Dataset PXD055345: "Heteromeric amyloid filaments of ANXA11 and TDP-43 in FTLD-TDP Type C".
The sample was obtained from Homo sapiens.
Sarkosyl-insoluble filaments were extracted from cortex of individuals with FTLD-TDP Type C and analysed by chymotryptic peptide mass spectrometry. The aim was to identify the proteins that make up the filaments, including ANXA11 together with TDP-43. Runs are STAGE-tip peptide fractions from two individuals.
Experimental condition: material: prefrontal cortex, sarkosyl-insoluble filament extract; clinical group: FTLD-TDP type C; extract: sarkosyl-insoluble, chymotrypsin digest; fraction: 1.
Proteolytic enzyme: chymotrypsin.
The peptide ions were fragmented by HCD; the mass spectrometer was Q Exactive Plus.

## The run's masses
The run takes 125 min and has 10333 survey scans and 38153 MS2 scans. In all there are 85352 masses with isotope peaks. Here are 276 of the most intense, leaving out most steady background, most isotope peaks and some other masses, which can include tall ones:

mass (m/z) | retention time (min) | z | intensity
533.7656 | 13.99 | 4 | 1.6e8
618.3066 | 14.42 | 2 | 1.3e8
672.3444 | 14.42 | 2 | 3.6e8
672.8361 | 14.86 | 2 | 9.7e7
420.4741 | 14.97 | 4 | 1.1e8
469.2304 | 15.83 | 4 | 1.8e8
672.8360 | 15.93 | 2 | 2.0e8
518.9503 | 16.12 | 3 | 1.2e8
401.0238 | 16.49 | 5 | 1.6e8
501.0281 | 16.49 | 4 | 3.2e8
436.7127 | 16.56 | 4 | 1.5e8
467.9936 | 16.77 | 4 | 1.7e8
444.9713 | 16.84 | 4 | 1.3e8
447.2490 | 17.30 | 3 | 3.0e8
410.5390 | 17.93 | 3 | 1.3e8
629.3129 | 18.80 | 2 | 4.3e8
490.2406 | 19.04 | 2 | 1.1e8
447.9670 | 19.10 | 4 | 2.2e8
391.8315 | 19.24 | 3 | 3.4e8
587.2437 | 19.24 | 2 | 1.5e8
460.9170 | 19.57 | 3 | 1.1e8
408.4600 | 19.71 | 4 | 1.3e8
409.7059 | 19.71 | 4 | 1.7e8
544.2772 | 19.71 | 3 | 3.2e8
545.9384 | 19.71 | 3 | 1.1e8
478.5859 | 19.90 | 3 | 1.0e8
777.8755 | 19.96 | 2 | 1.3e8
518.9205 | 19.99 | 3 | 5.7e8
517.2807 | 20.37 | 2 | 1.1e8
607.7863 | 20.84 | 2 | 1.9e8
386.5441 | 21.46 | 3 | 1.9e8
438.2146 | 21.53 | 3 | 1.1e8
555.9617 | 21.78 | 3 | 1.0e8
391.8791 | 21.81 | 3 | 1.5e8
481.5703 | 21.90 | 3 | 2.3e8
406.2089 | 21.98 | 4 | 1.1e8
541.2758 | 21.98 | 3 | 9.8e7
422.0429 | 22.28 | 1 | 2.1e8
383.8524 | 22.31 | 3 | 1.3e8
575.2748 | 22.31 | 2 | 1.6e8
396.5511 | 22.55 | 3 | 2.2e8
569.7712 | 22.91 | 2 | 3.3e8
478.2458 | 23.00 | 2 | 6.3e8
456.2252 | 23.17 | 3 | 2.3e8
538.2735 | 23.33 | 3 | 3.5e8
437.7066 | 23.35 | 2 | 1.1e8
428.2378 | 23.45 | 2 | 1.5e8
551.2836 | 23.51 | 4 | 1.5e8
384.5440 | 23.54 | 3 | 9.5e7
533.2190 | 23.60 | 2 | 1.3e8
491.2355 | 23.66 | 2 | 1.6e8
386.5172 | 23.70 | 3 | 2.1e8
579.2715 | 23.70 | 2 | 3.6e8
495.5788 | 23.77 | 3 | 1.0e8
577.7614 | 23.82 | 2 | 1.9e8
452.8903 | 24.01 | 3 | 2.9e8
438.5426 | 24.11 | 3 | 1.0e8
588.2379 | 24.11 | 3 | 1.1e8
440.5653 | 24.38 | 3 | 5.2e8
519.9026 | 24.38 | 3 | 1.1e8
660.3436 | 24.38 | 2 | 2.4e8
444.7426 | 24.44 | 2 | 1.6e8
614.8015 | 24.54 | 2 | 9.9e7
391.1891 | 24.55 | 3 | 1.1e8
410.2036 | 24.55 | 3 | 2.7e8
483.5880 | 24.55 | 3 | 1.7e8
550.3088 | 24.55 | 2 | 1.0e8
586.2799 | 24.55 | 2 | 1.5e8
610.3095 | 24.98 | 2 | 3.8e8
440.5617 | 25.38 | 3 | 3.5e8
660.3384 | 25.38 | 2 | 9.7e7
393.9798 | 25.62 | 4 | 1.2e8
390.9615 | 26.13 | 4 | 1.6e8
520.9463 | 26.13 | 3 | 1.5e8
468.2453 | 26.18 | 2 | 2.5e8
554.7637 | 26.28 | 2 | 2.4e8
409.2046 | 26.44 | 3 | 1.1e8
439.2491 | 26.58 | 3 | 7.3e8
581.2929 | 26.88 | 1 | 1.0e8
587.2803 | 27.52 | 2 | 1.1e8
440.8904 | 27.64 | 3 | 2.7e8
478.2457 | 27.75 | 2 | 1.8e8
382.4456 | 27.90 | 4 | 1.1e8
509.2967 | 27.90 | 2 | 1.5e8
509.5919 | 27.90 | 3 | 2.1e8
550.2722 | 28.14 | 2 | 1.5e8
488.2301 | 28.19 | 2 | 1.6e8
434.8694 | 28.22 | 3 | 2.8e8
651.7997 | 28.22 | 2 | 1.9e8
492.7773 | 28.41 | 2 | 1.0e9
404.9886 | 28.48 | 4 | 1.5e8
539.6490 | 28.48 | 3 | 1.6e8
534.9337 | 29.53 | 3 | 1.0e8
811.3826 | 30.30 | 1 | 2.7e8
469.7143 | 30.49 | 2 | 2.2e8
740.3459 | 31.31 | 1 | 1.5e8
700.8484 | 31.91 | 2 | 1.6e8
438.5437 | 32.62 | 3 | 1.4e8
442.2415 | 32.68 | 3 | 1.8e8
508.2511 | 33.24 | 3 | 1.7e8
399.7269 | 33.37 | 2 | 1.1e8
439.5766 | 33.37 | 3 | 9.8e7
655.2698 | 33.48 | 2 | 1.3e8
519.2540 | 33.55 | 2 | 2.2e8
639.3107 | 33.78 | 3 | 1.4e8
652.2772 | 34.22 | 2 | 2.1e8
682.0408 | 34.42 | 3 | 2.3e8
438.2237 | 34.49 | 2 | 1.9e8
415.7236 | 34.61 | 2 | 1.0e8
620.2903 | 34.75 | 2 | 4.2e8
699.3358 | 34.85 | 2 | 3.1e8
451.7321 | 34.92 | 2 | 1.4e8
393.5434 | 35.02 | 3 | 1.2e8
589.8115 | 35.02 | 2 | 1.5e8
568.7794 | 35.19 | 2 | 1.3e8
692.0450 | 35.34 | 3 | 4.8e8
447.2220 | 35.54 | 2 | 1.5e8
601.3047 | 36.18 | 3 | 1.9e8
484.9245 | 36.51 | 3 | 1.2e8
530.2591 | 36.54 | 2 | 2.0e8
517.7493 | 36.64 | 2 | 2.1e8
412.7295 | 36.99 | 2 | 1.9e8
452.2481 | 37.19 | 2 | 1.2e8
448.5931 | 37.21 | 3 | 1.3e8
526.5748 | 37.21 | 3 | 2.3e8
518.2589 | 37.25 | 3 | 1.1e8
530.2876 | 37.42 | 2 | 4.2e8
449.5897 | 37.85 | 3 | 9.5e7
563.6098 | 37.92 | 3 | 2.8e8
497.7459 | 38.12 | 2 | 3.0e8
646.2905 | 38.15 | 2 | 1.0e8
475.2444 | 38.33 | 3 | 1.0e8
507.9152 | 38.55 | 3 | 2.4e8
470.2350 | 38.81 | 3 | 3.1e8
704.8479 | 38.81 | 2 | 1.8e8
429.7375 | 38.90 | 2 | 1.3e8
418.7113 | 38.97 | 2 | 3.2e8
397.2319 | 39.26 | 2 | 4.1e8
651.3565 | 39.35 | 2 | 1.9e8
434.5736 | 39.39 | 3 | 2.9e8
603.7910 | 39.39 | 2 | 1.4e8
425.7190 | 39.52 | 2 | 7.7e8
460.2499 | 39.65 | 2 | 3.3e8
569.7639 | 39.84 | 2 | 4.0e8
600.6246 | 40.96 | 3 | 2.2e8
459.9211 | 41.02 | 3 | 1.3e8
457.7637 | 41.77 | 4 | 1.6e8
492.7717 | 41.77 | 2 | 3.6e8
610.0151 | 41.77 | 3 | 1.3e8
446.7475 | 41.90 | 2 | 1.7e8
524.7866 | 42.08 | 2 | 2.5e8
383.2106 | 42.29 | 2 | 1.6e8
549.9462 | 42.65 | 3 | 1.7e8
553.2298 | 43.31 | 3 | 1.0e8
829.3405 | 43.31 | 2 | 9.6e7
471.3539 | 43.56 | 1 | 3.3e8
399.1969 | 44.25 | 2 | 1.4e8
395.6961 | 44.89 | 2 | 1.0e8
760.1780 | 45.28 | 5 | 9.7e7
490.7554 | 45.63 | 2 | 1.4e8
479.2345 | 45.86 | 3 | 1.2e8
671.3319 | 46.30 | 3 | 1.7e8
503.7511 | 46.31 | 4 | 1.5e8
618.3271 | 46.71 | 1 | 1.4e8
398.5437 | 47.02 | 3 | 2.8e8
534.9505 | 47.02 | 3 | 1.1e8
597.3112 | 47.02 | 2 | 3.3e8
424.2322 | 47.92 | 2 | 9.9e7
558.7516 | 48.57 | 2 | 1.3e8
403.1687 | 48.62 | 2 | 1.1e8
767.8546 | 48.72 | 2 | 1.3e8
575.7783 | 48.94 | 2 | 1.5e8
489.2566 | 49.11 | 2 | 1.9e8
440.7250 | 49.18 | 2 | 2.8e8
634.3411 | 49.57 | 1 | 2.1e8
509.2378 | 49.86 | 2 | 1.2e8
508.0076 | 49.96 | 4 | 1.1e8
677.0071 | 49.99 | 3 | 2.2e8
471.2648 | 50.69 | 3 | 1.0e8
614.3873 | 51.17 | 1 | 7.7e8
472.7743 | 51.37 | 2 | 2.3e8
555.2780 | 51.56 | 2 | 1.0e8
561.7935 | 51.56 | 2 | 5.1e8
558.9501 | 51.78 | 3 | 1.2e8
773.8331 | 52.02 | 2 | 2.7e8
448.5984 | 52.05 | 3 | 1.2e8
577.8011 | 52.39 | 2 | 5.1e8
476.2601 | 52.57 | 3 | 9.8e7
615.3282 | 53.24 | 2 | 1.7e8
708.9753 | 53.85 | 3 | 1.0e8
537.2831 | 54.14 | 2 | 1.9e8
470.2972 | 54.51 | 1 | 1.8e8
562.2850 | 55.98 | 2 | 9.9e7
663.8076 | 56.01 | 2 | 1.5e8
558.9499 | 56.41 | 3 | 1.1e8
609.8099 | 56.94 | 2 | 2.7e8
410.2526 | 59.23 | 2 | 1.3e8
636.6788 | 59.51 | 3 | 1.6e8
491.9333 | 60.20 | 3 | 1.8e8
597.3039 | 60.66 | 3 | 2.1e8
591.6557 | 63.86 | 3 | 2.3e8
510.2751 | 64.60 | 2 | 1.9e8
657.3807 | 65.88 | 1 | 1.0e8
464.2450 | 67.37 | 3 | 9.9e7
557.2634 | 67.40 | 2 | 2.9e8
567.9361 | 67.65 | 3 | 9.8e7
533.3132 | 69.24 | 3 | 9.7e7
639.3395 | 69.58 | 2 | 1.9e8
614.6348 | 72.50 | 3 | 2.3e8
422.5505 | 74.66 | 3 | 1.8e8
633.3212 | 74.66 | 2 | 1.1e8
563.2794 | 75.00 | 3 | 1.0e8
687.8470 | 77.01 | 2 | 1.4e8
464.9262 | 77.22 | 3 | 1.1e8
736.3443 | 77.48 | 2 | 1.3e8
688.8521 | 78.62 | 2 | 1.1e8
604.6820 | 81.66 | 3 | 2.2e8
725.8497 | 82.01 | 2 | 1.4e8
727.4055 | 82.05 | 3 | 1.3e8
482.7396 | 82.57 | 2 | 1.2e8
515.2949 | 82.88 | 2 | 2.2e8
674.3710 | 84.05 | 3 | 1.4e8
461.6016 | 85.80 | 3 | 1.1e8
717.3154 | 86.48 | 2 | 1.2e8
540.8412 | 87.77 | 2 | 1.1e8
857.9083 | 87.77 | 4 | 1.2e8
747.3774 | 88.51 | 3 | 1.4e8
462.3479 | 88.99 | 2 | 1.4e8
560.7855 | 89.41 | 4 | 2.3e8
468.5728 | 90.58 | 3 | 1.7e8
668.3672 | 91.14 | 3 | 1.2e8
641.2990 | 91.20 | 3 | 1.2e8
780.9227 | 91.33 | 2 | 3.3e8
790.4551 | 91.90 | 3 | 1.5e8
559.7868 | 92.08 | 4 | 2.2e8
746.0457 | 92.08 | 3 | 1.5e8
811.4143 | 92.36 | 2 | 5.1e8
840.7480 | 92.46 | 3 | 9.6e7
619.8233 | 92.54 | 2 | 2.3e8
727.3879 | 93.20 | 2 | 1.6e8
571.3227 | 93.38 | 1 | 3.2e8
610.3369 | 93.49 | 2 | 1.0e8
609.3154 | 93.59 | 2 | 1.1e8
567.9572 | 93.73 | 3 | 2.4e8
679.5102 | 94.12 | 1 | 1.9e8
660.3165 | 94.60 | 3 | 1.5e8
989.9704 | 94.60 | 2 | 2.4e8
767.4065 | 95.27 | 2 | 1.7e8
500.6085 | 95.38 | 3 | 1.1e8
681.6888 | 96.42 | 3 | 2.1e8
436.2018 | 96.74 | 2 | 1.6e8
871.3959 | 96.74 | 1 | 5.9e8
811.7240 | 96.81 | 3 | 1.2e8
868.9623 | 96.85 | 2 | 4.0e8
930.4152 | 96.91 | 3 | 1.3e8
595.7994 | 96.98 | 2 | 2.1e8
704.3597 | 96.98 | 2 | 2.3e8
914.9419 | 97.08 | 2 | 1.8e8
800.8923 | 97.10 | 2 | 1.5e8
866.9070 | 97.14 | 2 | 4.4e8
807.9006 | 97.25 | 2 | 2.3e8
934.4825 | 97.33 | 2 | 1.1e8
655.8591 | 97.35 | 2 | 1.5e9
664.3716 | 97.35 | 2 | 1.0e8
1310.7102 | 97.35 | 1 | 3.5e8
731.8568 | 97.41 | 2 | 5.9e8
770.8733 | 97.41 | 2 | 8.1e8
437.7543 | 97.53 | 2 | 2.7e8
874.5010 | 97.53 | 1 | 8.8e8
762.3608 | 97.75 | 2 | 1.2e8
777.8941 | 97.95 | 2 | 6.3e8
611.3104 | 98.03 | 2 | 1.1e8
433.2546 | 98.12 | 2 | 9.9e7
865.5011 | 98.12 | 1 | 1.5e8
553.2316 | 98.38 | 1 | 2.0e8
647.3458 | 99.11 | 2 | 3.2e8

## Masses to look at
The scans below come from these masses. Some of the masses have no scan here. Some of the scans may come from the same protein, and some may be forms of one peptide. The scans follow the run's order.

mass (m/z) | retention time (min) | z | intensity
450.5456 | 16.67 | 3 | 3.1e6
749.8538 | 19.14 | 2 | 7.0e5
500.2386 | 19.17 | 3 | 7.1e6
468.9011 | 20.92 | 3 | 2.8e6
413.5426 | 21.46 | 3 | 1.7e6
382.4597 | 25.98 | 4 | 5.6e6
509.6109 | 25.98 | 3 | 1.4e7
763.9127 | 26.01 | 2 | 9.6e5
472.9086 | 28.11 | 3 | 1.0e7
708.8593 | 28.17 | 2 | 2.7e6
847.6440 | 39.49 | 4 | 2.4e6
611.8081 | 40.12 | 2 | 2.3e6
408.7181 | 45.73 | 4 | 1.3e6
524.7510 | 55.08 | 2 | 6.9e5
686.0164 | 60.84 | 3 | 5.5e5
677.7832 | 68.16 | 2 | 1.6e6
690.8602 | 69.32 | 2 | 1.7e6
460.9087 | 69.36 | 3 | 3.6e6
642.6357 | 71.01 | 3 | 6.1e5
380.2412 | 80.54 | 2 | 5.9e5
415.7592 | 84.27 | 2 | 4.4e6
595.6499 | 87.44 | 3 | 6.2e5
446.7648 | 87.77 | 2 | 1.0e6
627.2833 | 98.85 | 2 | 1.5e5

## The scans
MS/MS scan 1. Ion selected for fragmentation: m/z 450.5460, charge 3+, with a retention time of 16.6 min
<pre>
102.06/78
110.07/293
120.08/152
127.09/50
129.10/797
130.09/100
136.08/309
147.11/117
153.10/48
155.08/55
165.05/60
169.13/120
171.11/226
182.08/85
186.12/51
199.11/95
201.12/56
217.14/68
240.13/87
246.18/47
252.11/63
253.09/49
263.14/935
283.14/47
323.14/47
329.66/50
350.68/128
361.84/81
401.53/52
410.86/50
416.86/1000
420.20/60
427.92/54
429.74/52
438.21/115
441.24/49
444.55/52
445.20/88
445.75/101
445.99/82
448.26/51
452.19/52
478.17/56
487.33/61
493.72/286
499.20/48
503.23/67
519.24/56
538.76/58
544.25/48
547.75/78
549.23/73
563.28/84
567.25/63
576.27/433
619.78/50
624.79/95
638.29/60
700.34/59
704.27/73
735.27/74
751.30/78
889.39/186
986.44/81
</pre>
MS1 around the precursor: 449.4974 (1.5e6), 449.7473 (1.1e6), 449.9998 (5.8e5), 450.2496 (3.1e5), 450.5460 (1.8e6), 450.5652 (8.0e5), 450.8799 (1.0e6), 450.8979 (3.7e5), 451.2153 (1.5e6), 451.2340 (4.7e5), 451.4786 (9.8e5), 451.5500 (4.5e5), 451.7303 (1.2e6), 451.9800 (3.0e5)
Best hit: TPGGHAEHDGKPF
Conf.: confident
Lower-ranked matches: n/a
From: Cysteine-rich protein 2 (CRIP2, P52943)
Fragment assignments: 102.06 (immonium E), 110.07 (immonium H), 120.08 (immonium F), 171.11 (a2), 199.11 (b2), 252.11 (int(GGH)), 263.14 (y2), 323.14 (int(GGHA)), 350.68 (y6^2), 416.86 (y12^3), 420.20 (int(PGGHA)), 438.21 (int(HDGK)), 444.55 (precursor-18^3), 448.26 (y4), 519.24 (y9^2), 544.25 (b11^2), 547.75 (y10^2), 563.28 (y5), 567.25 (y11-18^2), 576.27 (y11^2), 624.79 (y12^2), 700.34 (y6)

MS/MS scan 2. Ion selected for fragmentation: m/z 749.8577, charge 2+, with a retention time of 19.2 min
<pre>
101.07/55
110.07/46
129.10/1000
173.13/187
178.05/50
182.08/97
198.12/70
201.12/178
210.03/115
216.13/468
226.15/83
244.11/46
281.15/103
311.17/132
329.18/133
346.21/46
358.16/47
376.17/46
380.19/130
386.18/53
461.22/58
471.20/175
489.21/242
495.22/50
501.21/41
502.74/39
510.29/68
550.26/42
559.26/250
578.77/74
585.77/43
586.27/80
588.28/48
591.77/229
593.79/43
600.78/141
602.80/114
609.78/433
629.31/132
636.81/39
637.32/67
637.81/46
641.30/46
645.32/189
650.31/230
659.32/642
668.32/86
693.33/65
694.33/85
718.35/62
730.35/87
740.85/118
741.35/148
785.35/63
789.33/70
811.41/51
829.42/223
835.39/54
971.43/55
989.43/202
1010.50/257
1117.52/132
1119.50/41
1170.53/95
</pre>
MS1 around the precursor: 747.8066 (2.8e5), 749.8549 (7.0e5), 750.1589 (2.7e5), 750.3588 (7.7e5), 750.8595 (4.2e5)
Best hit: [Acetyl]-ASKC[Carbamidomethyl]PKC[Carbamidomethyl]DKTVY
Conf.: confident
Lower-ranked matches: n/a
From: Cysteine-rich protein 2 (CRIP2, P52943)
Fragment assignments: 173.13 (int(TV-28)), 182.08 (y1), 198.12 (int(SK-18)), 201.12 (int(TV)), 216.13 (int(SK)), 226.15 (int(PK)), 281.15 (y2), 311.17 (b3-18), 329.18 (b3), 358.16 (int(SKC[Carbamidomethyl]-18)), 376.17 (int(SKC[Carbamidomethyl])), 386.18 (int(KC[Carbamidomethyl]P)), 461.22 (a4), 471.20 (b4-18), 489.21 (b4), 495.22 (b8^2), 501.21 (int(PKC[Carbamidomethyl]D)), 510.29 (y4), 550.26 (b9-18^2), 559.26 (b9^2), 585.77 (y9^2), 586.27 (b5), 600.78 (b10-18^2), 609.78 (b10^2), 629.31 (int(PKC[Carbamidomethyl]DK)), 641.30 (y10-17^2), 650.31 (b11-18^2), 659.32 (b11^2), 693.33 (y11^2), 730.35 (int(PKC[Carbamidomethyl]DKT)), 740.85 (precursor-18^2), 741.35 (precursor-17^2), 785.35 (y6), 1010.50 (y8), 1117.52 (b9), 1170.53 (y9)

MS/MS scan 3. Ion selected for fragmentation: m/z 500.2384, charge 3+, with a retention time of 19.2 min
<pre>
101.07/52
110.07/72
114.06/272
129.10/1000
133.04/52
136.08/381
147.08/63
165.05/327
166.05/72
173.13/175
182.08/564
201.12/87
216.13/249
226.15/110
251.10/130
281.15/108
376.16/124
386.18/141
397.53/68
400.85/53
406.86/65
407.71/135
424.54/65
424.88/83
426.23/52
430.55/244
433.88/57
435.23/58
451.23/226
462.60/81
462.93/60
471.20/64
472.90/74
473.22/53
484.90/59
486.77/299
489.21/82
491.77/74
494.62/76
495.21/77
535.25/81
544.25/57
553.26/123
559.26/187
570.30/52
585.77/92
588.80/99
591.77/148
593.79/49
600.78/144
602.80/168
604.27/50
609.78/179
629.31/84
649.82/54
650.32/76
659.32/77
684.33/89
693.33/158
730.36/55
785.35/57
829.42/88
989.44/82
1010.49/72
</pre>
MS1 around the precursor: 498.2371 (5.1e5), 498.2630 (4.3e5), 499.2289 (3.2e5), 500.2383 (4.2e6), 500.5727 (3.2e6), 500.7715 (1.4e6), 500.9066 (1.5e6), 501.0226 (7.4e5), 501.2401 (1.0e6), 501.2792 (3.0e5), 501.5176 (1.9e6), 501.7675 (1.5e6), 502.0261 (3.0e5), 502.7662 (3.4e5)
The same neutral mass as scan 2, at another charge and at about the same time. Shared peaks include scan 2's b10^2, b11^2, y1, y2, y6, y8, y9^2 and y11^2.
Best hit: [Acetyl]-ASKC[Carbamidomethyl]PKC[Carbamidomethyl]DKTVY
Conf.: confident
Lower-ranked matches: n/a
From: Cysteine-rich protein 2 (CRIP2, P52943)
Fragment assignments: 114.06 (b1), 133.04 (immonium C(cam)), 136.08 (immonium Y), 182.08 (y1), 281.15 (y2), 376.16 (int(SKC[Carbamidomethyl])), 471.20 (b4-18), 473.22 (int(SKC[Carbamidomethyl]P)), 489.21 (b4), 495.21 (b8^2), 559.26 (b9^2), 585.77 (y9^2), 600.78 (b10-18^2), 609.78 (b10^2), 629.31 (int(PKC[Carbamidomethyl]DK)), 649.82 (y10^2), 650.32 (b11-18^2), 659.32 (b11^2), 693.33 (y11^2), 730.36 (int(PKC[Carbamidomethyl]DKT)), 785.35 (y6), 1010.49 (y8)

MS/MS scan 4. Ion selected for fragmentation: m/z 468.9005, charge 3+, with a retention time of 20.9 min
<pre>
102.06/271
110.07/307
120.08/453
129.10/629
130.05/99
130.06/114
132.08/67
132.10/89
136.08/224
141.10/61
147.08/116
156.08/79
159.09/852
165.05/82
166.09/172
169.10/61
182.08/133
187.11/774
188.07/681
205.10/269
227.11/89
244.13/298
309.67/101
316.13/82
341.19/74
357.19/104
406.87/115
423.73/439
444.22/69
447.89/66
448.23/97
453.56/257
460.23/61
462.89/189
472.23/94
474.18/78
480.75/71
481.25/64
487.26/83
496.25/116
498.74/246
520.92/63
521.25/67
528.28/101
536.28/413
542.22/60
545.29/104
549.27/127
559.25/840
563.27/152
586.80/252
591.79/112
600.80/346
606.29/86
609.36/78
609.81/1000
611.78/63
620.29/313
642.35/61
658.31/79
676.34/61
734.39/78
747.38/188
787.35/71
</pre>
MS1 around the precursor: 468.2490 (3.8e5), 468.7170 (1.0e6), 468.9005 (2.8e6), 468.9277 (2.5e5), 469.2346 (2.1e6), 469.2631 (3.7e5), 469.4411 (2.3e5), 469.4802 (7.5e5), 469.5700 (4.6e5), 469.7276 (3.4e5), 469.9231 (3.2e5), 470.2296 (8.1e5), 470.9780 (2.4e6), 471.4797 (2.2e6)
Best hit: RAESDVERKEW
Conf.: confident
Lower-ranked matches: n/a
From: Arf-GAP with Rho-GAP domain, ANK repeat and PH domain-containing protein 1 (ARAP1, Q96P48)
Fragment assignments: 102.06 (immonium E), 159.09 (immonium W), 205.10 (y1), 309.67 (y4^2), 316.13 (y2-18), 357.19 (b3), 423.73 (y6^2), 444.22 (b4), 462.89 (precursor-18^3), 472.23 (b8^2), 536.28 (b9^2), 542.22 (b5-17), 559.25 (b5), 591.79 (b10-18^2), 600.80 (b10^2), 658.31 (b6), 747.38 (y5), 787.35 (b7)

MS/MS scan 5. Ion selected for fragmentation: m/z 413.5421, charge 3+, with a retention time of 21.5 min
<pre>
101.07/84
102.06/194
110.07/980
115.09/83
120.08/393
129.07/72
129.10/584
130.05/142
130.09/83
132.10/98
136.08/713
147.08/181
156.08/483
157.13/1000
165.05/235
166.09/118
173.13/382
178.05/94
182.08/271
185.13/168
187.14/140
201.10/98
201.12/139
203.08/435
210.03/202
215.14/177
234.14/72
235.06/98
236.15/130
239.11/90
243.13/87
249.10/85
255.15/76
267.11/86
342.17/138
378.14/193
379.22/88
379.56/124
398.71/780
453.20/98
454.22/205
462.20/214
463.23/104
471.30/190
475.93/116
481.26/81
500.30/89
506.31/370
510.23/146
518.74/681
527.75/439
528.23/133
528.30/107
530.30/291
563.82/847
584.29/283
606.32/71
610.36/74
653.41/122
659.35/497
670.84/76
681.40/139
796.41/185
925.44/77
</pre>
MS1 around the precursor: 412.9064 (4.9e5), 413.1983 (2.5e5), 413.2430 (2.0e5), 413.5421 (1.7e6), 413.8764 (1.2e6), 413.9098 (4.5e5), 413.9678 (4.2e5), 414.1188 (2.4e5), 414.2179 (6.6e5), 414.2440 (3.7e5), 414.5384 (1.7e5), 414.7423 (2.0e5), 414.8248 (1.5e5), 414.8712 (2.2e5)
Best hit: ALEEHENQRL
Conf.: confident
Lower-ranked matches: n/a
From: Protein unc-13 homolog C (UNC13C, Q8NB66)
Fragment assignments: 101.07 (immonium Q), 102.06 (immonium E), 110.07 (immonium H), 132.10 (y1), 157.13 (a2), 185.13 (b2), 398.71 (y6^2), 454.22 (y7-18^2), 463.23 (y7^2), 518.74 (y8-18^2), 527.75 (y8^2), 530.30 (y4), 584.29 (y9^2), 659.35 (y5), 796.41 (y6)

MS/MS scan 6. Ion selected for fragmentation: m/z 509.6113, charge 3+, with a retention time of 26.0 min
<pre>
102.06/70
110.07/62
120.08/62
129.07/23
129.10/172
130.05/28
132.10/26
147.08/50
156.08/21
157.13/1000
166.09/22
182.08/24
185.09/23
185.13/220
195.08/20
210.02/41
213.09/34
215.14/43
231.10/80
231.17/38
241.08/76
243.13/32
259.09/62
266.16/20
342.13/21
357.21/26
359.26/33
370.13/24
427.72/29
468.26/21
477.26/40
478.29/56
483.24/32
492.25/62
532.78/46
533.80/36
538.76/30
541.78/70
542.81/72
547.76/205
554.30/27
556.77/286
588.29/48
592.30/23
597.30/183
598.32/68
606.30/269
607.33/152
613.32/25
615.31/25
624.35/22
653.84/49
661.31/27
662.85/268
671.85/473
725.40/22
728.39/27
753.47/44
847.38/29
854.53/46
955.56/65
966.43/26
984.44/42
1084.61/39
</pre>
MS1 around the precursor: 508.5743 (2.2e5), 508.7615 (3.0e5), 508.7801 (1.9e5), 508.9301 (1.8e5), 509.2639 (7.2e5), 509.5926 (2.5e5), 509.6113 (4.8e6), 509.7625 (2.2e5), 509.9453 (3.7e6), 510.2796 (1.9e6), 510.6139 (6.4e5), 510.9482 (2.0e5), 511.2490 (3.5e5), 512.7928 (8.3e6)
Best hit: AIEEETTTRHKVL
Conf.: confident
Lower-ranked matches: n/a
From: Serine/threonine-protein kinase TBK1 (TBK1, Q9UHD2)
Fragment assignments: 102.06 (immonium E), 110.07 (immonium H), 132.10 (y1), 157.13 (a2), 185.13 (b2), 213.09 (int(ET-18)), 215.14 (int(IE-28)), 231.10 (int(ET)), 231.17 (y2), 241.08 (int(EE-18)), 243.13 (int(IE)), 259.09 (int(EE)), 266.16 (int(HK)), 359.26 (y3), 478.29 (y8^2), 533.80 (y9-18^2), 542.81 (y9^2), 598.32 (y10-18^2), 607.33 (y10^2), 662.85 (y11-18^2), 671.85 (y11^2), 728.39 (y12^2), 753.47 (y6), 955.56 (y8), 1084.61 (y9)

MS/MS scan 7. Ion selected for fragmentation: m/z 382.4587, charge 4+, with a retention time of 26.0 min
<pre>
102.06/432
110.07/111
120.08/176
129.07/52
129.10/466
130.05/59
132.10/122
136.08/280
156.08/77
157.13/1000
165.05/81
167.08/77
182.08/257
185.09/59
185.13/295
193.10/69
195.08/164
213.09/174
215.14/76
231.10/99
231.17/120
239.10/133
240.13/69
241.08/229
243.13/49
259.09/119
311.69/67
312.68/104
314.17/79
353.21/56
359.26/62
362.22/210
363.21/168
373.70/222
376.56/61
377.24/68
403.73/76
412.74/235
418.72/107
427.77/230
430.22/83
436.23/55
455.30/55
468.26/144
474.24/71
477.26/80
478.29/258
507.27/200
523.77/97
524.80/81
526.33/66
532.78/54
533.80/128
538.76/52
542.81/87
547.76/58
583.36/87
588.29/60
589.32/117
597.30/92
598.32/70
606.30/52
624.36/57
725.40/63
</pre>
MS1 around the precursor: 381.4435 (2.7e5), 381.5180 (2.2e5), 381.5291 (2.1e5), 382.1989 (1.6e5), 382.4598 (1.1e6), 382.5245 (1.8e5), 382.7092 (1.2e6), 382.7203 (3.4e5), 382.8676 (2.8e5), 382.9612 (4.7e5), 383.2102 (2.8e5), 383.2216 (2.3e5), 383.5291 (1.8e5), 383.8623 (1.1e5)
Same neutral mass as scan 6, in a different charge state and at about the same time. Recurring here: that scan's b2, y1, y2, y3, y8^2 and y9^2.
Best hit: AIEEETTTRHKVL
Conf.: confident
Lower-ranked matches: n/a
From: Serine/threonine-protein kinase TBK1 (TBK1, Q9UHD2)
Fragment assignments: 102.06 (immonium E), 110.07 (immonium H), 132.10 (y1), 157.13 (a2), 185.13 (b2), 231.17 (y2), 314.17 (b3), 359.26 (y3), 377.24 (y6^2), 427.77 (y7^2), 478.29 (y8^2), 533.80 (y9-18^2), 542.81 (y9^2), 598.32 (y10-18^2)

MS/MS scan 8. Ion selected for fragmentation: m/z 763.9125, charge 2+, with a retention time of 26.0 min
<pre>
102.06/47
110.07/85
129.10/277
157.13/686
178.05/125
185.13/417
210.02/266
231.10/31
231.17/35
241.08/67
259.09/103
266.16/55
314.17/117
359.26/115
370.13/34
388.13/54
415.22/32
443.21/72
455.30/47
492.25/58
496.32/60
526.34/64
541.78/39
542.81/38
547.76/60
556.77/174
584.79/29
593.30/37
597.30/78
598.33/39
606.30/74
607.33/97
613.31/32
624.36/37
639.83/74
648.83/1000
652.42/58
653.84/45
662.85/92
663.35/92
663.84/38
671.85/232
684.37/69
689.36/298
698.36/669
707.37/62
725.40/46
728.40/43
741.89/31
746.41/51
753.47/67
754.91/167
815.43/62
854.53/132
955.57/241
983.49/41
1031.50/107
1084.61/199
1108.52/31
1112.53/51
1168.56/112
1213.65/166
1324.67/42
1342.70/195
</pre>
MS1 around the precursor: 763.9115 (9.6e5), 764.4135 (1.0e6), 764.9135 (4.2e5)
Same neutral mass as scan 6, in a different charge state and at about the same time. The peaks in common include that scan's y3, y6, y8, y9, y9^2, y10^2, y11^2 and y12^2.
Best hit: AIEEETTTRHKVL
Conf.: confident
Lower-ranked matches: n/a
From: Serine/threonine-protein kinase TBK1 (TBK1, Q9UHD2)
Fragment assignments: 102.06 (immonium E), 110.07 (immonium H), 157.13 (a2), 185.13 (b2), 231.10 (int(ET)), 231.17 (y2), 241.08 (int(EE-18)), 259.09 (int(EE)), 266.16 (int(HK)), 314.17 (b3), 359.26 (y3), 370.13 (int(EEE-18)), 388.13 (int(EEE)), 415.22 (a4), 443.21 (b4), 496.32 (y4), 542.81 (y9^2), 584.79 (b10^2), 598.33 (y10-18^2), 607.33 (y10^2), 639.83 (b11-18^2), 648.83 (b11^2), 652.42 (y5), 662.85 (y11-18^2), 663.35 (y11-18^2+i), 671.85 (y11^2), 689.36 (b12-18^2), 698.36 (b12^2), 728.40 (y12^2), 753.47 (y6), 754.91 (precursor-18^2), 854.53 (y7), 955.57 (y8), 1031.50 (b9), 1084.61 (y9), 1168.56 (b10), 1213.65 (y10), 1342.70 (y11)

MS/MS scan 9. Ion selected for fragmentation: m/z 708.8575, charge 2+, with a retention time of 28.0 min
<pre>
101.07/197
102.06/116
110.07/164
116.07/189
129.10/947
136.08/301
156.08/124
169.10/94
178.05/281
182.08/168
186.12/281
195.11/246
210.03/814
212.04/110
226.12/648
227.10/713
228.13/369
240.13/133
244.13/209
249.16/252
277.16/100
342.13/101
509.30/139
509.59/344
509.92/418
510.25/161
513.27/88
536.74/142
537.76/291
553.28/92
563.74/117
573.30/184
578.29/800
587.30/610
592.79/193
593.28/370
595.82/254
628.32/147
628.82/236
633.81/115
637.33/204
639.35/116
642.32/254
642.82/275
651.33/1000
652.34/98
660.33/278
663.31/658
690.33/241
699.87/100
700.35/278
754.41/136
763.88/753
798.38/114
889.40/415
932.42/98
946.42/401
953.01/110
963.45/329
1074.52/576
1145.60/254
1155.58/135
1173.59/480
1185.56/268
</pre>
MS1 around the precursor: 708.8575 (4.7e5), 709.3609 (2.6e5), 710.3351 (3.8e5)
Best hit: IYDRDPEGKVQP
Conf.: confident
Lower-ranked matches: n/a
From: Cysteine-rich protein 2 (CRIP2, P52943)
Fragment assignments: 101.07 (immonium Q), 102.06 (immonium E), 116.07 (y1), 136.08 (immonium Y), 186.12 (int(GK)), 226.12 (y2-18), 227.10 (y2-17), 228.13 (int(VQ)), 244.13 (y2), 249.16 (a2), 277.16 (b2), 342.13 (int(DPE)), 513.27 (y9^2), 537.76 (b9^2), 578.29 (b10-18^2), 587.30 (b10^2), 639.35 (y6-18), 642.32 (b11-18^2), 642.82 (b11-17^2), 651.33 (b11^2), 663.31 (b5), 700.35 (precursor-17^2), 754.41 (y7), 889.40 (b7), 946.42 (b8), 1074.52 (b9), 1145.60 (a10), 1155.58 (b10-18), 1173.59 (b10)

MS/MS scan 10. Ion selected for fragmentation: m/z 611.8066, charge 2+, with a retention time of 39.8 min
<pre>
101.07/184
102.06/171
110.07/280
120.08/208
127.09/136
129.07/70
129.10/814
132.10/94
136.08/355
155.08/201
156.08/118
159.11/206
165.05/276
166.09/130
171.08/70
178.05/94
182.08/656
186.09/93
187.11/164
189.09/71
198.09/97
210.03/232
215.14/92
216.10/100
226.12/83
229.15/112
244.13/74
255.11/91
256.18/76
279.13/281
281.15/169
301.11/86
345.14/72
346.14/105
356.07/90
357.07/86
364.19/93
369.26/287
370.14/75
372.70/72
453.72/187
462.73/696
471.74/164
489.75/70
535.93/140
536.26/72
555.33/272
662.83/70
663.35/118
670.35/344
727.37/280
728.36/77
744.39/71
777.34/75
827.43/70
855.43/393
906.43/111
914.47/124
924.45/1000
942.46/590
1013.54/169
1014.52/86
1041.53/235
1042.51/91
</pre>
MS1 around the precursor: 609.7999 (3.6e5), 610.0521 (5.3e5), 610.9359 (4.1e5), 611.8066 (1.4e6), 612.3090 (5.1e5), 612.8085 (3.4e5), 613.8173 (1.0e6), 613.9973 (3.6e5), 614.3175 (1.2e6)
Best hit: RVIGEDGQSVY
Conf.: confident
Lower-ranked matches: n/a
From: Serine/threonine-protein kinase TBK1 (TBK1, Q9UHD2)
Fragment assignments: 101.07 (immonium Q), 102.06 (immonium E), 136.08 (immonium Y), 159.11 (int(SV-28)), 182.08 (y1), 186.09 (int(GQ)), 187.11 (int(SV)), 198.09 (int(QS-18)), 216.10 (int(QS)), 256.18 (b2), 281.15 (y2), 301.11 (int(DGQ)), 364.19 (b7^2), 369.26 (b3), 462.73 (b9-18^2), 471.74 (b9^2), 555.33 (b5), 670.35 (b6), 727.37 (b7), 855.43 (b8), 914.47 (a9), 924.45 (b9-18), 942.46 (b9), 1013.54 (a10), 1041.53 (b10)

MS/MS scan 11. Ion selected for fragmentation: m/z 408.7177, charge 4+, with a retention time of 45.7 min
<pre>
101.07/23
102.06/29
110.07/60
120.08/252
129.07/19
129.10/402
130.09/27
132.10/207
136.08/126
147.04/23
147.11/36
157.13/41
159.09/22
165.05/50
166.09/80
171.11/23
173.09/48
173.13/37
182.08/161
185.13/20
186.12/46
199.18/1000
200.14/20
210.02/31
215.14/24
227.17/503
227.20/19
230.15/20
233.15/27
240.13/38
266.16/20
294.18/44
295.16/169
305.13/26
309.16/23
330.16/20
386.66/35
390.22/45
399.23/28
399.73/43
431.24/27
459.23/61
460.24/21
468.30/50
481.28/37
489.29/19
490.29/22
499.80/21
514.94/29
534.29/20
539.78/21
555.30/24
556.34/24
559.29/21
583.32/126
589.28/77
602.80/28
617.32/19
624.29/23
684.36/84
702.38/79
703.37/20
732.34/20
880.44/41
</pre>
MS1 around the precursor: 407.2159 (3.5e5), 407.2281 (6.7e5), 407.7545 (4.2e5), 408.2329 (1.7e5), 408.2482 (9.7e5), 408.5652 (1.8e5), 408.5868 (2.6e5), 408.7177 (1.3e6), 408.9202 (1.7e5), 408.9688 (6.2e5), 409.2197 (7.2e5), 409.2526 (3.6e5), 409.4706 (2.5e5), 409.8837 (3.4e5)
Best hit: AEKVSSLGKDWHKF
Conf.: fairly confident
Lower-ranked matches: n/a
From: Cysteine-rich protein 2 (CRIP2, P52943)
Fragment assignments: 102.06 (immonium E), 110.07 (immonium H), 120.08 (immonium F), 159.09 (immonium W), 166.09 (y1), 173.09 (a2), 294.18 (y2), 309.16 (y4^2), 431.24 (y3), 459.23 (y7^2), 559.29 (y9^2), 602.80 (y10^2), 617.32 (y4), 732.34 (y5)

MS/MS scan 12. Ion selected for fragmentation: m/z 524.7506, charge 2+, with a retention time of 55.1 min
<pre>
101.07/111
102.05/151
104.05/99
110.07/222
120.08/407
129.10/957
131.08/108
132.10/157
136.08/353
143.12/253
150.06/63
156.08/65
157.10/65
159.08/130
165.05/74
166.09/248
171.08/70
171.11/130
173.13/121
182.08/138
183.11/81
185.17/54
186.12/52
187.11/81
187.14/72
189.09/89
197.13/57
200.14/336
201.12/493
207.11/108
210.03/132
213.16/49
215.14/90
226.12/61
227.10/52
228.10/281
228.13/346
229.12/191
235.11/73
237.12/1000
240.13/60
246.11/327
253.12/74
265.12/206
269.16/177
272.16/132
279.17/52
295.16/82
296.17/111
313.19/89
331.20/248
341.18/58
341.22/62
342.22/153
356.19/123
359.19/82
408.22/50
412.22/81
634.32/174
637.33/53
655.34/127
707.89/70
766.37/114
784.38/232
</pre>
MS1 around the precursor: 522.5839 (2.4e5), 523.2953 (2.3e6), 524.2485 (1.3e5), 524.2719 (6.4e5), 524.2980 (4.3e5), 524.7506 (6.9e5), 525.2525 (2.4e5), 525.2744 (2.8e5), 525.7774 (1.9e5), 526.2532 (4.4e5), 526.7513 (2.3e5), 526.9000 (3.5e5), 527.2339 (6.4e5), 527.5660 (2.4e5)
Best hit: TYEEGLSHL
Conf.: fairly confident
Lower-ranked matches: n/a
From: Methylosome subunit pICln (CLNS1A, P54105)
Fragment assignments: 102.05 (immonium E), 110.07 (immonium H), 132.10 (y1), 136.08 (immonium Y), 237.12 (a2), 265.12 (b2), 269.16 (y2), 356.19 (y3), 637.33 (y6-18), 655.34 (y6), 766.37 (y7-18), 784.38 (y7)

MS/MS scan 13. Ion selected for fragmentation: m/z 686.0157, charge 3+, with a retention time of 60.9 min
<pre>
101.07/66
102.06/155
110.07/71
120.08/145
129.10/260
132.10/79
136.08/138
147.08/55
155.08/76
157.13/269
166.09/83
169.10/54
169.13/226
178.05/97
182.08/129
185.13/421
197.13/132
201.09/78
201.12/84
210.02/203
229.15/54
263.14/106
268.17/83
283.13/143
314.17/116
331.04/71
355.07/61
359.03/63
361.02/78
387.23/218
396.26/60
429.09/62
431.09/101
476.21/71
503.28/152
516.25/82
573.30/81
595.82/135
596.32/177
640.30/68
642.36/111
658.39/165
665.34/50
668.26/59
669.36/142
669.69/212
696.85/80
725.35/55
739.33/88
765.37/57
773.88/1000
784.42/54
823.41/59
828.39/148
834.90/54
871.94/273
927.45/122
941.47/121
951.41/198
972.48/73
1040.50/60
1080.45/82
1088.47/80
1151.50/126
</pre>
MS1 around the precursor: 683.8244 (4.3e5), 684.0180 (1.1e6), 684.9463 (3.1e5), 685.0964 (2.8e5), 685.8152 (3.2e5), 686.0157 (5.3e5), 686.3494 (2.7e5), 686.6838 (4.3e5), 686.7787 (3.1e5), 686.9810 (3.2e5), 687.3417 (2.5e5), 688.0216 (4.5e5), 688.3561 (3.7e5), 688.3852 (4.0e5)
Best hit: LAEPVPGIKAEPDESNARY
Conf.: confident
Lower-ranked matches: n/a
From: Ubiquitin-conjugating enzyme E2 N (UBE2N, P61088) (or a close relative)
Fragment assignments: 102.06 (immonium E), 136.08 (immonium Y), 155.08 (int(PG)), 157.13 (a2), 169.13 (int(PV-28)), 182.08 (y1), 185.13 (b2), 197.13 (int(PV)), 201.09 (int(AE)), 268.17 (int(PGI)), 314.17 (b3), 396.26 (int(PGIK)), 476.21 (y8^2), 640.30 (y11^2), 696.85 (y12^2), 725.35 (y13^2), 739.33 (y6), 765.37 (y14-17^2), 773.88 (y14^2), 823.41 (y15^2), 871.94 (y16^2), 927.45 (y17-18^2), 951.41 (y8), 1080.45 (y9), 1151.50 (y10)

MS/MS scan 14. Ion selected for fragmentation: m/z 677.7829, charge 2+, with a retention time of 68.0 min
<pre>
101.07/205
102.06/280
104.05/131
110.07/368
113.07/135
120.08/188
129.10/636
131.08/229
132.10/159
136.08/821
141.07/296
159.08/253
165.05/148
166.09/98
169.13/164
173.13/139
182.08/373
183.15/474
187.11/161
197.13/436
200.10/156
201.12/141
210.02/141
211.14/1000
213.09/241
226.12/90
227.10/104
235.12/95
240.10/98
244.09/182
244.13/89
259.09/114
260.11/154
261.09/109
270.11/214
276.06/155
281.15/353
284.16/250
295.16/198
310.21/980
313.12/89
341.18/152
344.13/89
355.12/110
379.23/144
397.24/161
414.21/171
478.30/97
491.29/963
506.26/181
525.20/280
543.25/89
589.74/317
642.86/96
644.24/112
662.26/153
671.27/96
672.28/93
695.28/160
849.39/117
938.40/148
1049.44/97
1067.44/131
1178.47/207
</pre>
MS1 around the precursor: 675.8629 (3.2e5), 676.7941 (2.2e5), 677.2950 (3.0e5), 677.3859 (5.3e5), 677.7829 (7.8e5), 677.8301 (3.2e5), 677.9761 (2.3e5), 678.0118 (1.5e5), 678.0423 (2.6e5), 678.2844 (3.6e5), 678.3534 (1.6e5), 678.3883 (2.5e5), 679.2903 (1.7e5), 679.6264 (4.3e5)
Best hit: GTEEYLHPDMY
Conf.: confident
Lower-ranked matches: n/a
From: Serine/threonine-protein kinase TBK1 (TBK1, Q9UHD2) (or a close relative)
Fragment assignments: 102.06 (immonium E), 104.05 (immonium M), 110.07 (immonium H), 131.08 (a2), 136.08 (immonium Y), 141.07 (b2-18), 159.08 (b2), 182.08 (y1), 270.11 (b3-18), 313.12 (y2), 344.13 (int(PDM)), 414.21 (int(YLH)), 525.20 (y4), 543.25 (int(EYLH)), 589.74 (y9-18^2), 662.26 (y5), 938.40 (y7), 1049.44 (y8-18), 1067.44 (y8), 1178.47 (y9-18)

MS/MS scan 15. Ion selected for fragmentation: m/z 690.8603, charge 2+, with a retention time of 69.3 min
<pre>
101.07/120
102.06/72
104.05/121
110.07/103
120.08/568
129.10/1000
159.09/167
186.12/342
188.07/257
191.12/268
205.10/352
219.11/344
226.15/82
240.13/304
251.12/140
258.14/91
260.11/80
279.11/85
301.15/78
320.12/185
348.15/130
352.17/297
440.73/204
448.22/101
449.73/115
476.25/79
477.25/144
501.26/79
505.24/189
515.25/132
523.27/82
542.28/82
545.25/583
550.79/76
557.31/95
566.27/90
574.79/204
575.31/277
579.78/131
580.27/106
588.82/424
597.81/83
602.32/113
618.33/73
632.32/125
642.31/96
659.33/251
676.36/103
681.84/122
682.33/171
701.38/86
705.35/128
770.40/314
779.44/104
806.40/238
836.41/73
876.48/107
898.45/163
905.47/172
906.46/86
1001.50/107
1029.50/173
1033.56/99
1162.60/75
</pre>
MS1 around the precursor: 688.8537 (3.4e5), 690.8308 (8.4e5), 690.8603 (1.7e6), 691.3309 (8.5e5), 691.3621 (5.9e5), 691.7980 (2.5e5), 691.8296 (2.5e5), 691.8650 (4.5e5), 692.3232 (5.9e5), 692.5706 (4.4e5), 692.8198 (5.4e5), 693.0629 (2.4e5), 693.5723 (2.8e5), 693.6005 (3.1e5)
Best hit: FAEKVTSLGKDW
Conf.: confident
Lower-ranked matches: n/a
From: Cysteine-rich protein 2 (CRIP2, P52943)
Fragment assignments: 102.06 (immonium E), 120.08 (immonium F), 159.09 (immonium W), 191.12 (a2), 205.10 (y1), 219.11 (b2), 240.13 (int(SLG-18)), 258.14 (int(SLG)), 301.15 (int(GKD)), 320.12 (y2), 348.15 (b3), 448.22 (y3), 476.25 (b4), 505.24 (y4), 557.31 (b5-18), 575.31 (b5), 588.82 (b11^2), 618.33 (y5), 676.36 (b6), 705.35 (y6), 806.40 (y7), 876.48 (b8), 905.47 (y8), 1033.56 (y9), 1162.60 (y10)
Looks chimeric with: QRMEPKQMFW, charge 2, m/z 690.83; its peaks: 352.17 (y2), 545.25 (b4), 642.31 (b5), 770.40 (b6), 836.41 (y6), 898.45 (b7), 1029.50 (b8)

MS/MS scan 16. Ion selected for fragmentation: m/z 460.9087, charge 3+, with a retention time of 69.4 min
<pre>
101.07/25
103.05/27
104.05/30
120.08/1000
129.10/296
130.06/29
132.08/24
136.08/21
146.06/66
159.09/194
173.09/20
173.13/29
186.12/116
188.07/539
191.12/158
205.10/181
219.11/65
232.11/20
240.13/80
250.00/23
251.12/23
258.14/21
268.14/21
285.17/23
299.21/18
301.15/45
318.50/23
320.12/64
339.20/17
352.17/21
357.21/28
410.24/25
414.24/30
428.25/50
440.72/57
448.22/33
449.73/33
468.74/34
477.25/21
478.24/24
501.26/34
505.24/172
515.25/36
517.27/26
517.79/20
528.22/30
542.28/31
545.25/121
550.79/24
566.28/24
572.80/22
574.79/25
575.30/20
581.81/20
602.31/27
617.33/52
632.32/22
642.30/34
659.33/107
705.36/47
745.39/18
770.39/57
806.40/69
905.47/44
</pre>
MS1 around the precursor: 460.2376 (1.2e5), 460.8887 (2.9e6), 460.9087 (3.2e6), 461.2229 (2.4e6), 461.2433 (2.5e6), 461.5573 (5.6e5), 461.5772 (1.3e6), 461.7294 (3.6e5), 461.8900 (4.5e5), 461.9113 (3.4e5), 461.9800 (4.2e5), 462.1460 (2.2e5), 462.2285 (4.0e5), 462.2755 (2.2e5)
The same neutral mass as scan 15, at another charge and at about the same time. Recurring here: that scan's b2, y1, y2, y3, y4, y6, y7 and y8.
Best hit: FAEKVTSLGKDW
Conf.: confident
Lower-ranked matches: n/a
From: Cysteine-rich protein 2 (CRIP2, P52943)
Fragment assignments: 120.08 (immonium F), 159.09 (immonium W), 186.12 (int(GK)), 191.12 (a2), 205.10 (y1), 219.11 (b2), 240.13 (int(EK-18)), 258.14 (int(EK)), 299.21 (int(LGK)), 301.15 (y5-17^2), 320.12 (y2), 339.20 (int(EKV-18)), 357.21 (int(EKV)), 414.24 (int(LGKD)), 428.25 (int(AEKV)), 448.22 (y3), 505.24 (y4), 572.80 (y10-18^2), 581.81 (y10^2), 617.33 (y11^2), 705.36 (y6), 745.39 (b7-18), 806.40 (y7), 905.47 (y8)

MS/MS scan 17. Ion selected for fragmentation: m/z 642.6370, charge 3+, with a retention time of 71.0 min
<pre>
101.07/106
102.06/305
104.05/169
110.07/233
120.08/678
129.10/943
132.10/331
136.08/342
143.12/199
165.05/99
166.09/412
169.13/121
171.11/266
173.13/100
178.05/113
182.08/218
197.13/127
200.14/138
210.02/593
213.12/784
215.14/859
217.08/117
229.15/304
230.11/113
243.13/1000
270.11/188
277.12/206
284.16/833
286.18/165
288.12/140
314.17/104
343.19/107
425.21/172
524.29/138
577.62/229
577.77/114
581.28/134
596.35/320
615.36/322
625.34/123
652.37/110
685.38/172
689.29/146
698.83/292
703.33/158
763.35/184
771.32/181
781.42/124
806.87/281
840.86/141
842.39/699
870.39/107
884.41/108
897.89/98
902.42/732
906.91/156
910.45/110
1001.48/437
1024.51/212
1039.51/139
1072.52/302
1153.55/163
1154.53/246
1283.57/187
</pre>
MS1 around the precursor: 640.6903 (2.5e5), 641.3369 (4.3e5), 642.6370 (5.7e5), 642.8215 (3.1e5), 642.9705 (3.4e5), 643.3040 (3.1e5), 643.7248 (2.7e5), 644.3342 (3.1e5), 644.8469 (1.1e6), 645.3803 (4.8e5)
Best hit: LEASEIEDEEEKVSRY
Conf.: confident
Lower-ranked matches: n/a
From: Arf-GAP with Rho-GAP domain, ANK repeat and PH domain-containing protein 1 (ARAP1, Q96P48)
Fragment assignments: 102.06 (immonium E), 136.08 (immonium Y), 182.08 (y1), 215.14 (a2), 243.13 (b2), 270.11 (int(EAS-18)), 286.18 (a3), 288.12 (int(EAS)), 314.17 (b3), 425.21 (y3), 524.29 (y4), 577.77 (y9^2), 652.37 (y5), 698.83 (y11^2), 763.35 (y12^2), 781.42 (y6), 806.87 (y13^2), 842.39 (y14^2), 906.91 (y15^2), 910.45 (y7), 1039.51 (y8), 1154.53 (y9), 1283.57 (y10)

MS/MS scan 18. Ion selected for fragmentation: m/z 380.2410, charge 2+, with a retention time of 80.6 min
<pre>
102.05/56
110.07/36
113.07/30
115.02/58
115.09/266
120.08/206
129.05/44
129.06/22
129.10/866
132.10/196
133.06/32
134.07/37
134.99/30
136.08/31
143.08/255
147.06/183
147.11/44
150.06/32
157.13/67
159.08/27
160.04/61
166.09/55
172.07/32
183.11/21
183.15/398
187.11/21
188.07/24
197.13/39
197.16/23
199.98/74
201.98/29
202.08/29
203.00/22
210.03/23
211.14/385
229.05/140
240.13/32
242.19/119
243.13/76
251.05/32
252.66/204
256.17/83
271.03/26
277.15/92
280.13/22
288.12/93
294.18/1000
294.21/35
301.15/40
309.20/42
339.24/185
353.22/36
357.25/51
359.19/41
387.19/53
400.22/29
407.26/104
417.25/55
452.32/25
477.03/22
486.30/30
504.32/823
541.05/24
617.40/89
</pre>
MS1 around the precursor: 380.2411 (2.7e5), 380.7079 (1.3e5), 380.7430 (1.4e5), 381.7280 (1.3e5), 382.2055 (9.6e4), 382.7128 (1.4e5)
Best hit: AAIPIKF
Conf.: confident
Lower-ranked matches: n/a
From: Ribosomal RNA-processing protein 7 homolog A (RRP7A, Q9Y3A4)
Fragment assignments: 115.09 (a2), 120.08 (immonium F), 143.08 (b2), 166.09 (y1), 183.15 (int(IP-28)), 211.14 (int(IP)), 242.19 (int(IK)), 252.66 (y4^2), 256.17 (b3), 277.15 (y2-17), 294.18 (y2), 309.20 (y5^2), 339.24 (int(PIK)), 353.22 (b4), 407.26 (y3), 452.32 (int(IPIK)), 486.30 (y4-18), 504.32 (y4), 617.40 (y5)

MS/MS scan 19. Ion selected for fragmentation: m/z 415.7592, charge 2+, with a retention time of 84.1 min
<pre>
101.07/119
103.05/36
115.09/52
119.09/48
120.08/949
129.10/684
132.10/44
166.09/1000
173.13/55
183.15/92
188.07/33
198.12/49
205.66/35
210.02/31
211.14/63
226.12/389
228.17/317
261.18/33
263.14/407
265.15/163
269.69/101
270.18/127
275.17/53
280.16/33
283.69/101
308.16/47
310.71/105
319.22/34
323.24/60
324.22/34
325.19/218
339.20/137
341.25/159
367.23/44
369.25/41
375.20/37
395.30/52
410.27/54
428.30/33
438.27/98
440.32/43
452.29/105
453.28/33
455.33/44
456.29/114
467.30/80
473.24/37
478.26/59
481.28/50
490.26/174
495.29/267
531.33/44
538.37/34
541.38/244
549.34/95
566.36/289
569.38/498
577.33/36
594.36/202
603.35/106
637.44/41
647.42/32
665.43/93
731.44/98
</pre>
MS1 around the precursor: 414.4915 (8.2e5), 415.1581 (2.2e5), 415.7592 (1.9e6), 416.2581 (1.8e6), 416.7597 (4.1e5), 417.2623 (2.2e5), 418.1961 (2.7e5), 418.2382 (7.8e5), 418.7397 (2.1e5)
Best hit: VKLPQVF
Conf.: confident
Lower-ranked matches: n/a
From: Mannose-P-dolichol utilization defect 1 protein (MPDU1, O75352)
Fragment assignments: 101.07 (immonium Q), 120.08 (immonium F), 166.09 (y1), 198.12 (int(PQ-28)), 211.14 (b2-17), 226.12 (int(PQ)), 228.17 (b2), 265.15 (y2), 275.17 (b5-17^2), 283.69 (b5^2), 323.24 (b3-18), 324.22 (b3-17), 325.19 (int(PQV)), 339.20 (int(LPQ)), 341.25 (b3), 375.20 (y3-18), 467.30 (int(KLPQ)), 473.24 (y4-17), 490.26 (y4), 538.37 (a5), 549.34 (b5-17), 566.36 (b5), 603.35 (y5), 637.44 (a6), 647.42 (b6-18), 665.43 (b6), 731.44 (y6)

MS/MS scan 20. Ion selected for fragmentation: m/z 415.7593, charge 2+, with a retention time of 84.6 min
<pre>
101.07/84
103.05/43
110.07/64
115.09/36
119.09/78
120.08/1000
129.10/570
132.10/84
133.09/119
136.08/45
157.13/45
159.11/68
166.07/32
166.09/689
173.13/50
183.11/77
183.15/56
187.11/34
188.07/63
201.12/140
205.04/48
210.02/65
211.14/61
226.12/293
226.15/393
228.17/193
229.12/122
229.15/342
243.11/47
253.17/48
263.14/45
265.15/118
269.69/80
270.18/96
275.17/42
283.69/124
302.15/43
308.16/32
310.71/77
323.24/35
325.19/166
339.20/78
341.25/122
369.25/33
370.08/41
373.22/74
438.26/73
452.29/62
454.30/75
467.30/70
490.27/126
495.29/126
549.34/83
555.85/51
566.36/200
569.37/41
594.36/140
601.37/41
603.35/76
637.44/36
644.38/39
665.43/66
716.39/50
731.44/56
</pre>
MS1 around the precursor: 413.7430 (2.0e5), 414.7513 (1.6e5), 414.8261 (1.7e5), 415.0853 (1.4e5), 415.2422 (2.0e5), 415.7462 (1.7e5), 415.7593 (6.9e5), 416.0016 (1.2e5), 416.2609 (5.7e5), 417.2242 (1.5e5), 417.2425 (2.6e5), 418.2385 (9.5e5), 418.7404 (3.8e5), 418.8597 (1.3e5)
Same precursor as scan 19. Shared peaks include that scan's b5, b5^2, b6, y1, y2, y4, y5 and y6.
Best hit: VKLPQVF
Conf.: confident
Lower-ranked matches: n/a
From: Mannose-P-dolichol utilization defect 1 protein (MPDU1, O75352)
Fragment assignments: 101.07 (immonium Q), 120.08 (immonium F), 166.09 (y1), 211.14 (b2-17), 228.17 (b2), 265.15 (y2), 275.17 (b5-17^2), 283.69 (b5^2), 323.24 (b3-18), 325.19 (int(PQV)), 339.20 (int(LPQ)), 341.25 (b3), 467.30 (int(KLPQ)), 490.27 (y4), 549.34 (b5-17), 566.36 (b5), 603.35 (y5), 637.44 (a6), 665.43 (b6), 731.44 (y6)

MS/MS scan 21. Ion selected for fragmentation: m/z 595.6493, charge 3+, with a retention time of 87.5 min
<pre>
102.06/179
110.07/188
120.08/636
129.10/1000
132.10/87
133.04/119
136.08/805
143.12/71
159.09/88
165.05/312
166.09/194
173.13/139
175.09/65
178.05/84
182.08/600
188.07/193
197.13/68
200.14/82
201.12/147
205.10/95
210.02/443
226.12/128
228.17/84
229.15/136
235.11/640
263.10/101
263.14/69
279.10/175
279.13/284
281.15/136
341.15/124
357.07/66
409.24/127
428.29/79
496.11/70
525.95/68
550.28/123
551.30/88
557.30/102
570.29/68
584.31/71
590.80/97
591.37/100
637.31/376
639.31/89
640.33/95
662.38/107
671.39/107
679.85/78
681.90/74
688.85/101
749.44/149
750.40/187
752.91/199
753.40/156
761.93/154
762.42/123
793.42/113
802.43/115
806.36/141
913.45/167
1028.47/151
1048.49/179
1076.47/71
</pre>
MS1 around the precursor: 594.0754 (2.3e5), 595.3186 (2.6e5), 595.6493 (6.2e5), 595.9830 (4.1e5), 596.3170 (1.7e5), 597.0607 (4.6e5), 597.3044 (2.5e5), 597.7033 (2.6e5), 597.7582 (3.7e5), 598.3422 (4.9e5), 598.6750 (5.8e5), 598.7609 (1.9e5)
Best hit: DFC[Carbamidomethyl]IRNIEKTVKVY
Conf.: confident
Lower-ranked matches: n/a
From: Serine/threonine-protein kinase TBK1 (TBK1, Q9UHD2)
Fragment assignments: 102.06 (immonium E), 120.08 (immonium F), 133.04 (immonium C(cam)), 136.08 (immonium Y), 182.08 (y1), 235.11 (a2), 263.10 (b2), 263.14 (y2-18), 281.15 (y2), 409.24 (y3), 428.29 (int(TVKV)), 557.30 (y13^3), 639.31 (b10^2), 679.85 (b11-18^2), 681.90 (y11^2), 688.85 (b11^2), 752.91 (b12^2), 761.93 (y12^2), 793.42 (b13-18^2), 802.43 (b13^2), 806.36 (b6), 1048.49 (b8)

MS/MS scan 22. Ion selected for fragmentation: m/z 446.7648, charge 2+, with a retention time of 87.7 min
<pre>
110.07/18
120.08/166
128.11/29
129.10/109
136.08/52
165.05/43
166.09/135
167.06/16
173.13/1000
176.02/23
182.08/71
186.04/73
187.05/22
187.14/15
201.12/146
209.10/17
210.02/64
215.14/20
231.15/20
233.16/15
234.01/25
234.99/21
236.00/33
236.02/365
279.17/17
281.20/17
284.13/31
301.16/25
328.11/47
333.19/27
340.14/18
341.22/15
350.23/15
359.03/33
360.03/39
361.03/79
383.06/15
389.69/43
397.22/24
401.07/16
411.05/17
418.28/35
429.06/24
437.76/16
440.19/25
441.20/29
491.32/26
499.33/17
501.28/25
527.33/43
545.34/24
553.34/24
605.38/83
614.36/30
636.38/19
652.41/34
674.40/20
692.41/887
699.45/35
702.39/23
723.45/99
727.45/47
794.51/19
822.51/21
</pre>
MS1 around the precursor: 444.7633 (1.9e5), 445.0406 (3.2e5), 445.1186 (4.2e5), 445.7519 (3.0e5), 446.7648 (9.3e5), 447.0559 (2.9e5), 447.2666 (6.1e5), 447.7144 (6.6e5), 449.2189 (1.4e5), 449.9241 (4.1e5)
Best hit: SLSGRLLF
Conf.: confident
Lower-ranked matches: n/a
From: Guanine nucleotide-binding protein G(I)/G(S)/G(T) subunit beta-3 (GNB3, P16520) (or a close relative)
Fragment assignments: 120.08 (immonium F), 166.09 (y1), 173.13 (a2), 201.12 (b2), 279.17 (y2), 301.16 (int(SGR)), 437.76 (precursor-18^2), 501.28 (b5), 605.38 (y5), 614.36 (b6), 674.40 (y6-18), 692.41 (y6), 699.45 (a7), 727.45 (b7)

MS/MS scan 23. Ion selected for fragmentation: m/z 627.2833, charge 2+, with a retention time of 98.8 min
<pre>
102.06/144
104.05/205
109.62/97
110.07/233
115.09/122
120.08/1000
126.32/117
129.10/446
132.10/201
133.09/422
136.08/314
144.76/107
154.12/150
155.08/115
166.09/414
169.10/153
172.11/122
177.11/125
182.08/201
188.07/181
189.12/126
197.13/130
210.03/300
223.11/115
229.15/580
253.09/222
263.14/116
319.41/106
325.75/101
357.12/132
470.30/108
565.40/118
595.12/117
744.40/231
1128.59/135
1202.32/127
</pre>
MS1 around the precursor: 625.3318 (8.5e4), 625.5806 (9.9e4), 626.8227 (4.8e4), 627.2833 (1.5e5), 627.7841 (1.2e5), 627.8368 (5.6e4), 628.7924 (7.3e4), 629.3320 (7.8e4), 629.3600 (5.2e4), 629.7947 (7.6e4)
Best hit: not identified

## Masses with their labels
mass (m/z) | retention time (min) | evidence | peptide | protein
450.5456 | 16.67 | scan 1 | TPGGHAEHDGKPF | CRIP2
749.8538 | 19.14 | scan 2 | [Acetyl]-ASKC[Carbamidomethyl]PKC[Carbamidomethyl]DKTVY | CRIP2
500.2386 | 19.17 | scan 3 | [Acetyl]-ASKC[Carbamidomethyl]PKC[Carbamidomethyl]DKTVY | CRIP2
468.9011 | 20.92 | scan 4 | RAESDVERKEW | ARAP1
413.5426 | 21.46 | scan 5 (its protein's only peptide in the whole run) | ALEEHENQRL | UNC13C (rests on one peptide)
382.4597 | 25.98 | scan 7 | AIEEETTTRHKVL | TBK1
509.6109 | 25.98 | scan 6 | AIEEETTTRHKVL | TBK1
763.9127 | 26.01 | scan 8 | AIEEETTTRHKVL | TBK1
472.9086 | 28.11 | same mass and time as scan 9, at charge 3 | IYDRDPEGKVQP | CRIP2
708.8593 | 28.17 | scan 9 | IYDRDPEGKVQP | CRIP2
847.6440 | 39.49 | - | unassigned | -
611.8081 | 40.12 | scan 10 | RVIGEDGQSVY | TBK1
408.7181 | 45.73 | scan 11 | AEKVSSLGKDWHKF | CRIP2
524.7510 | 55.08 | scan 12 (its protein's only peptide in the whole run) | TYEEGLSHL | CLNS1A (rests on one peptide)
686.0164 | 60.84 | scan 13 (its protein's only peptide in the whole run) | LAEPVPGIKAEPDESNARY | UBE2N (or a close relative) (rests on one peptide)
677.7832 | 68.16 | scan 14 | GTEEYLHPDMY | TBK1 (or a close relative)
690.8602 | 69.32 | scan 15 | FAEKVTSLGKDW | CRIP2
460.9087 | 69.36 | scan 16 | FAEKVTSLGKDW | CRIP2
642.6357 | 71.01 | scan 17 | LEASEIEDEEEKVSRY | ARAP1
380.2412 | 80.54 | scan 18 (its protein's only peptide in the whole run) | AAIPIKF | RRP7A (rests on one peptide)
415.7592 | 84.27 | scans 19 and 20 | VKLPQVF | MPDU1
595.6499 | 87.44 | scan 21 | DFC[Carbamidomethyl]IRNIEKTVKVY | TBK1
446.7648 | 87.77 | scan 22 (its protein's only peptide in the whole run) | SLSGRLLF | GNB3 (or a close relative) (rests on one peptide)
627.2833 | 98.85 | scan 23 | unassigned | -

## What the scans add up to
- Scans 1, 2, 3, 9, 11, 15 and 16: 5 peptides of Cysteine-rich protein 2 (CRIP2, P52943). These scans cover residues 2-13, 15-28, 40-52, 135-146 and 197-208 of its 208 residues.
- Scans 4 and 17: 2 peptides of Arf-GAP with Rho-GAP domain, ANK repeat and PH domain-containing protein 1 (ARAP1, Q96P48). These scans cover residues 400-410 and 1052-1067 of its 1450 residues.
- Scans 6, 7, 8, 10, 14 and 21: 4 peptides of Serine/threonine-protein kinase TBK1 (TBK1, Q9UHD2). These scans cover residues 72-84, 143-153, 175-185 and 469-482 of its 729 residues. 1 of the peptides could also come from a close relative.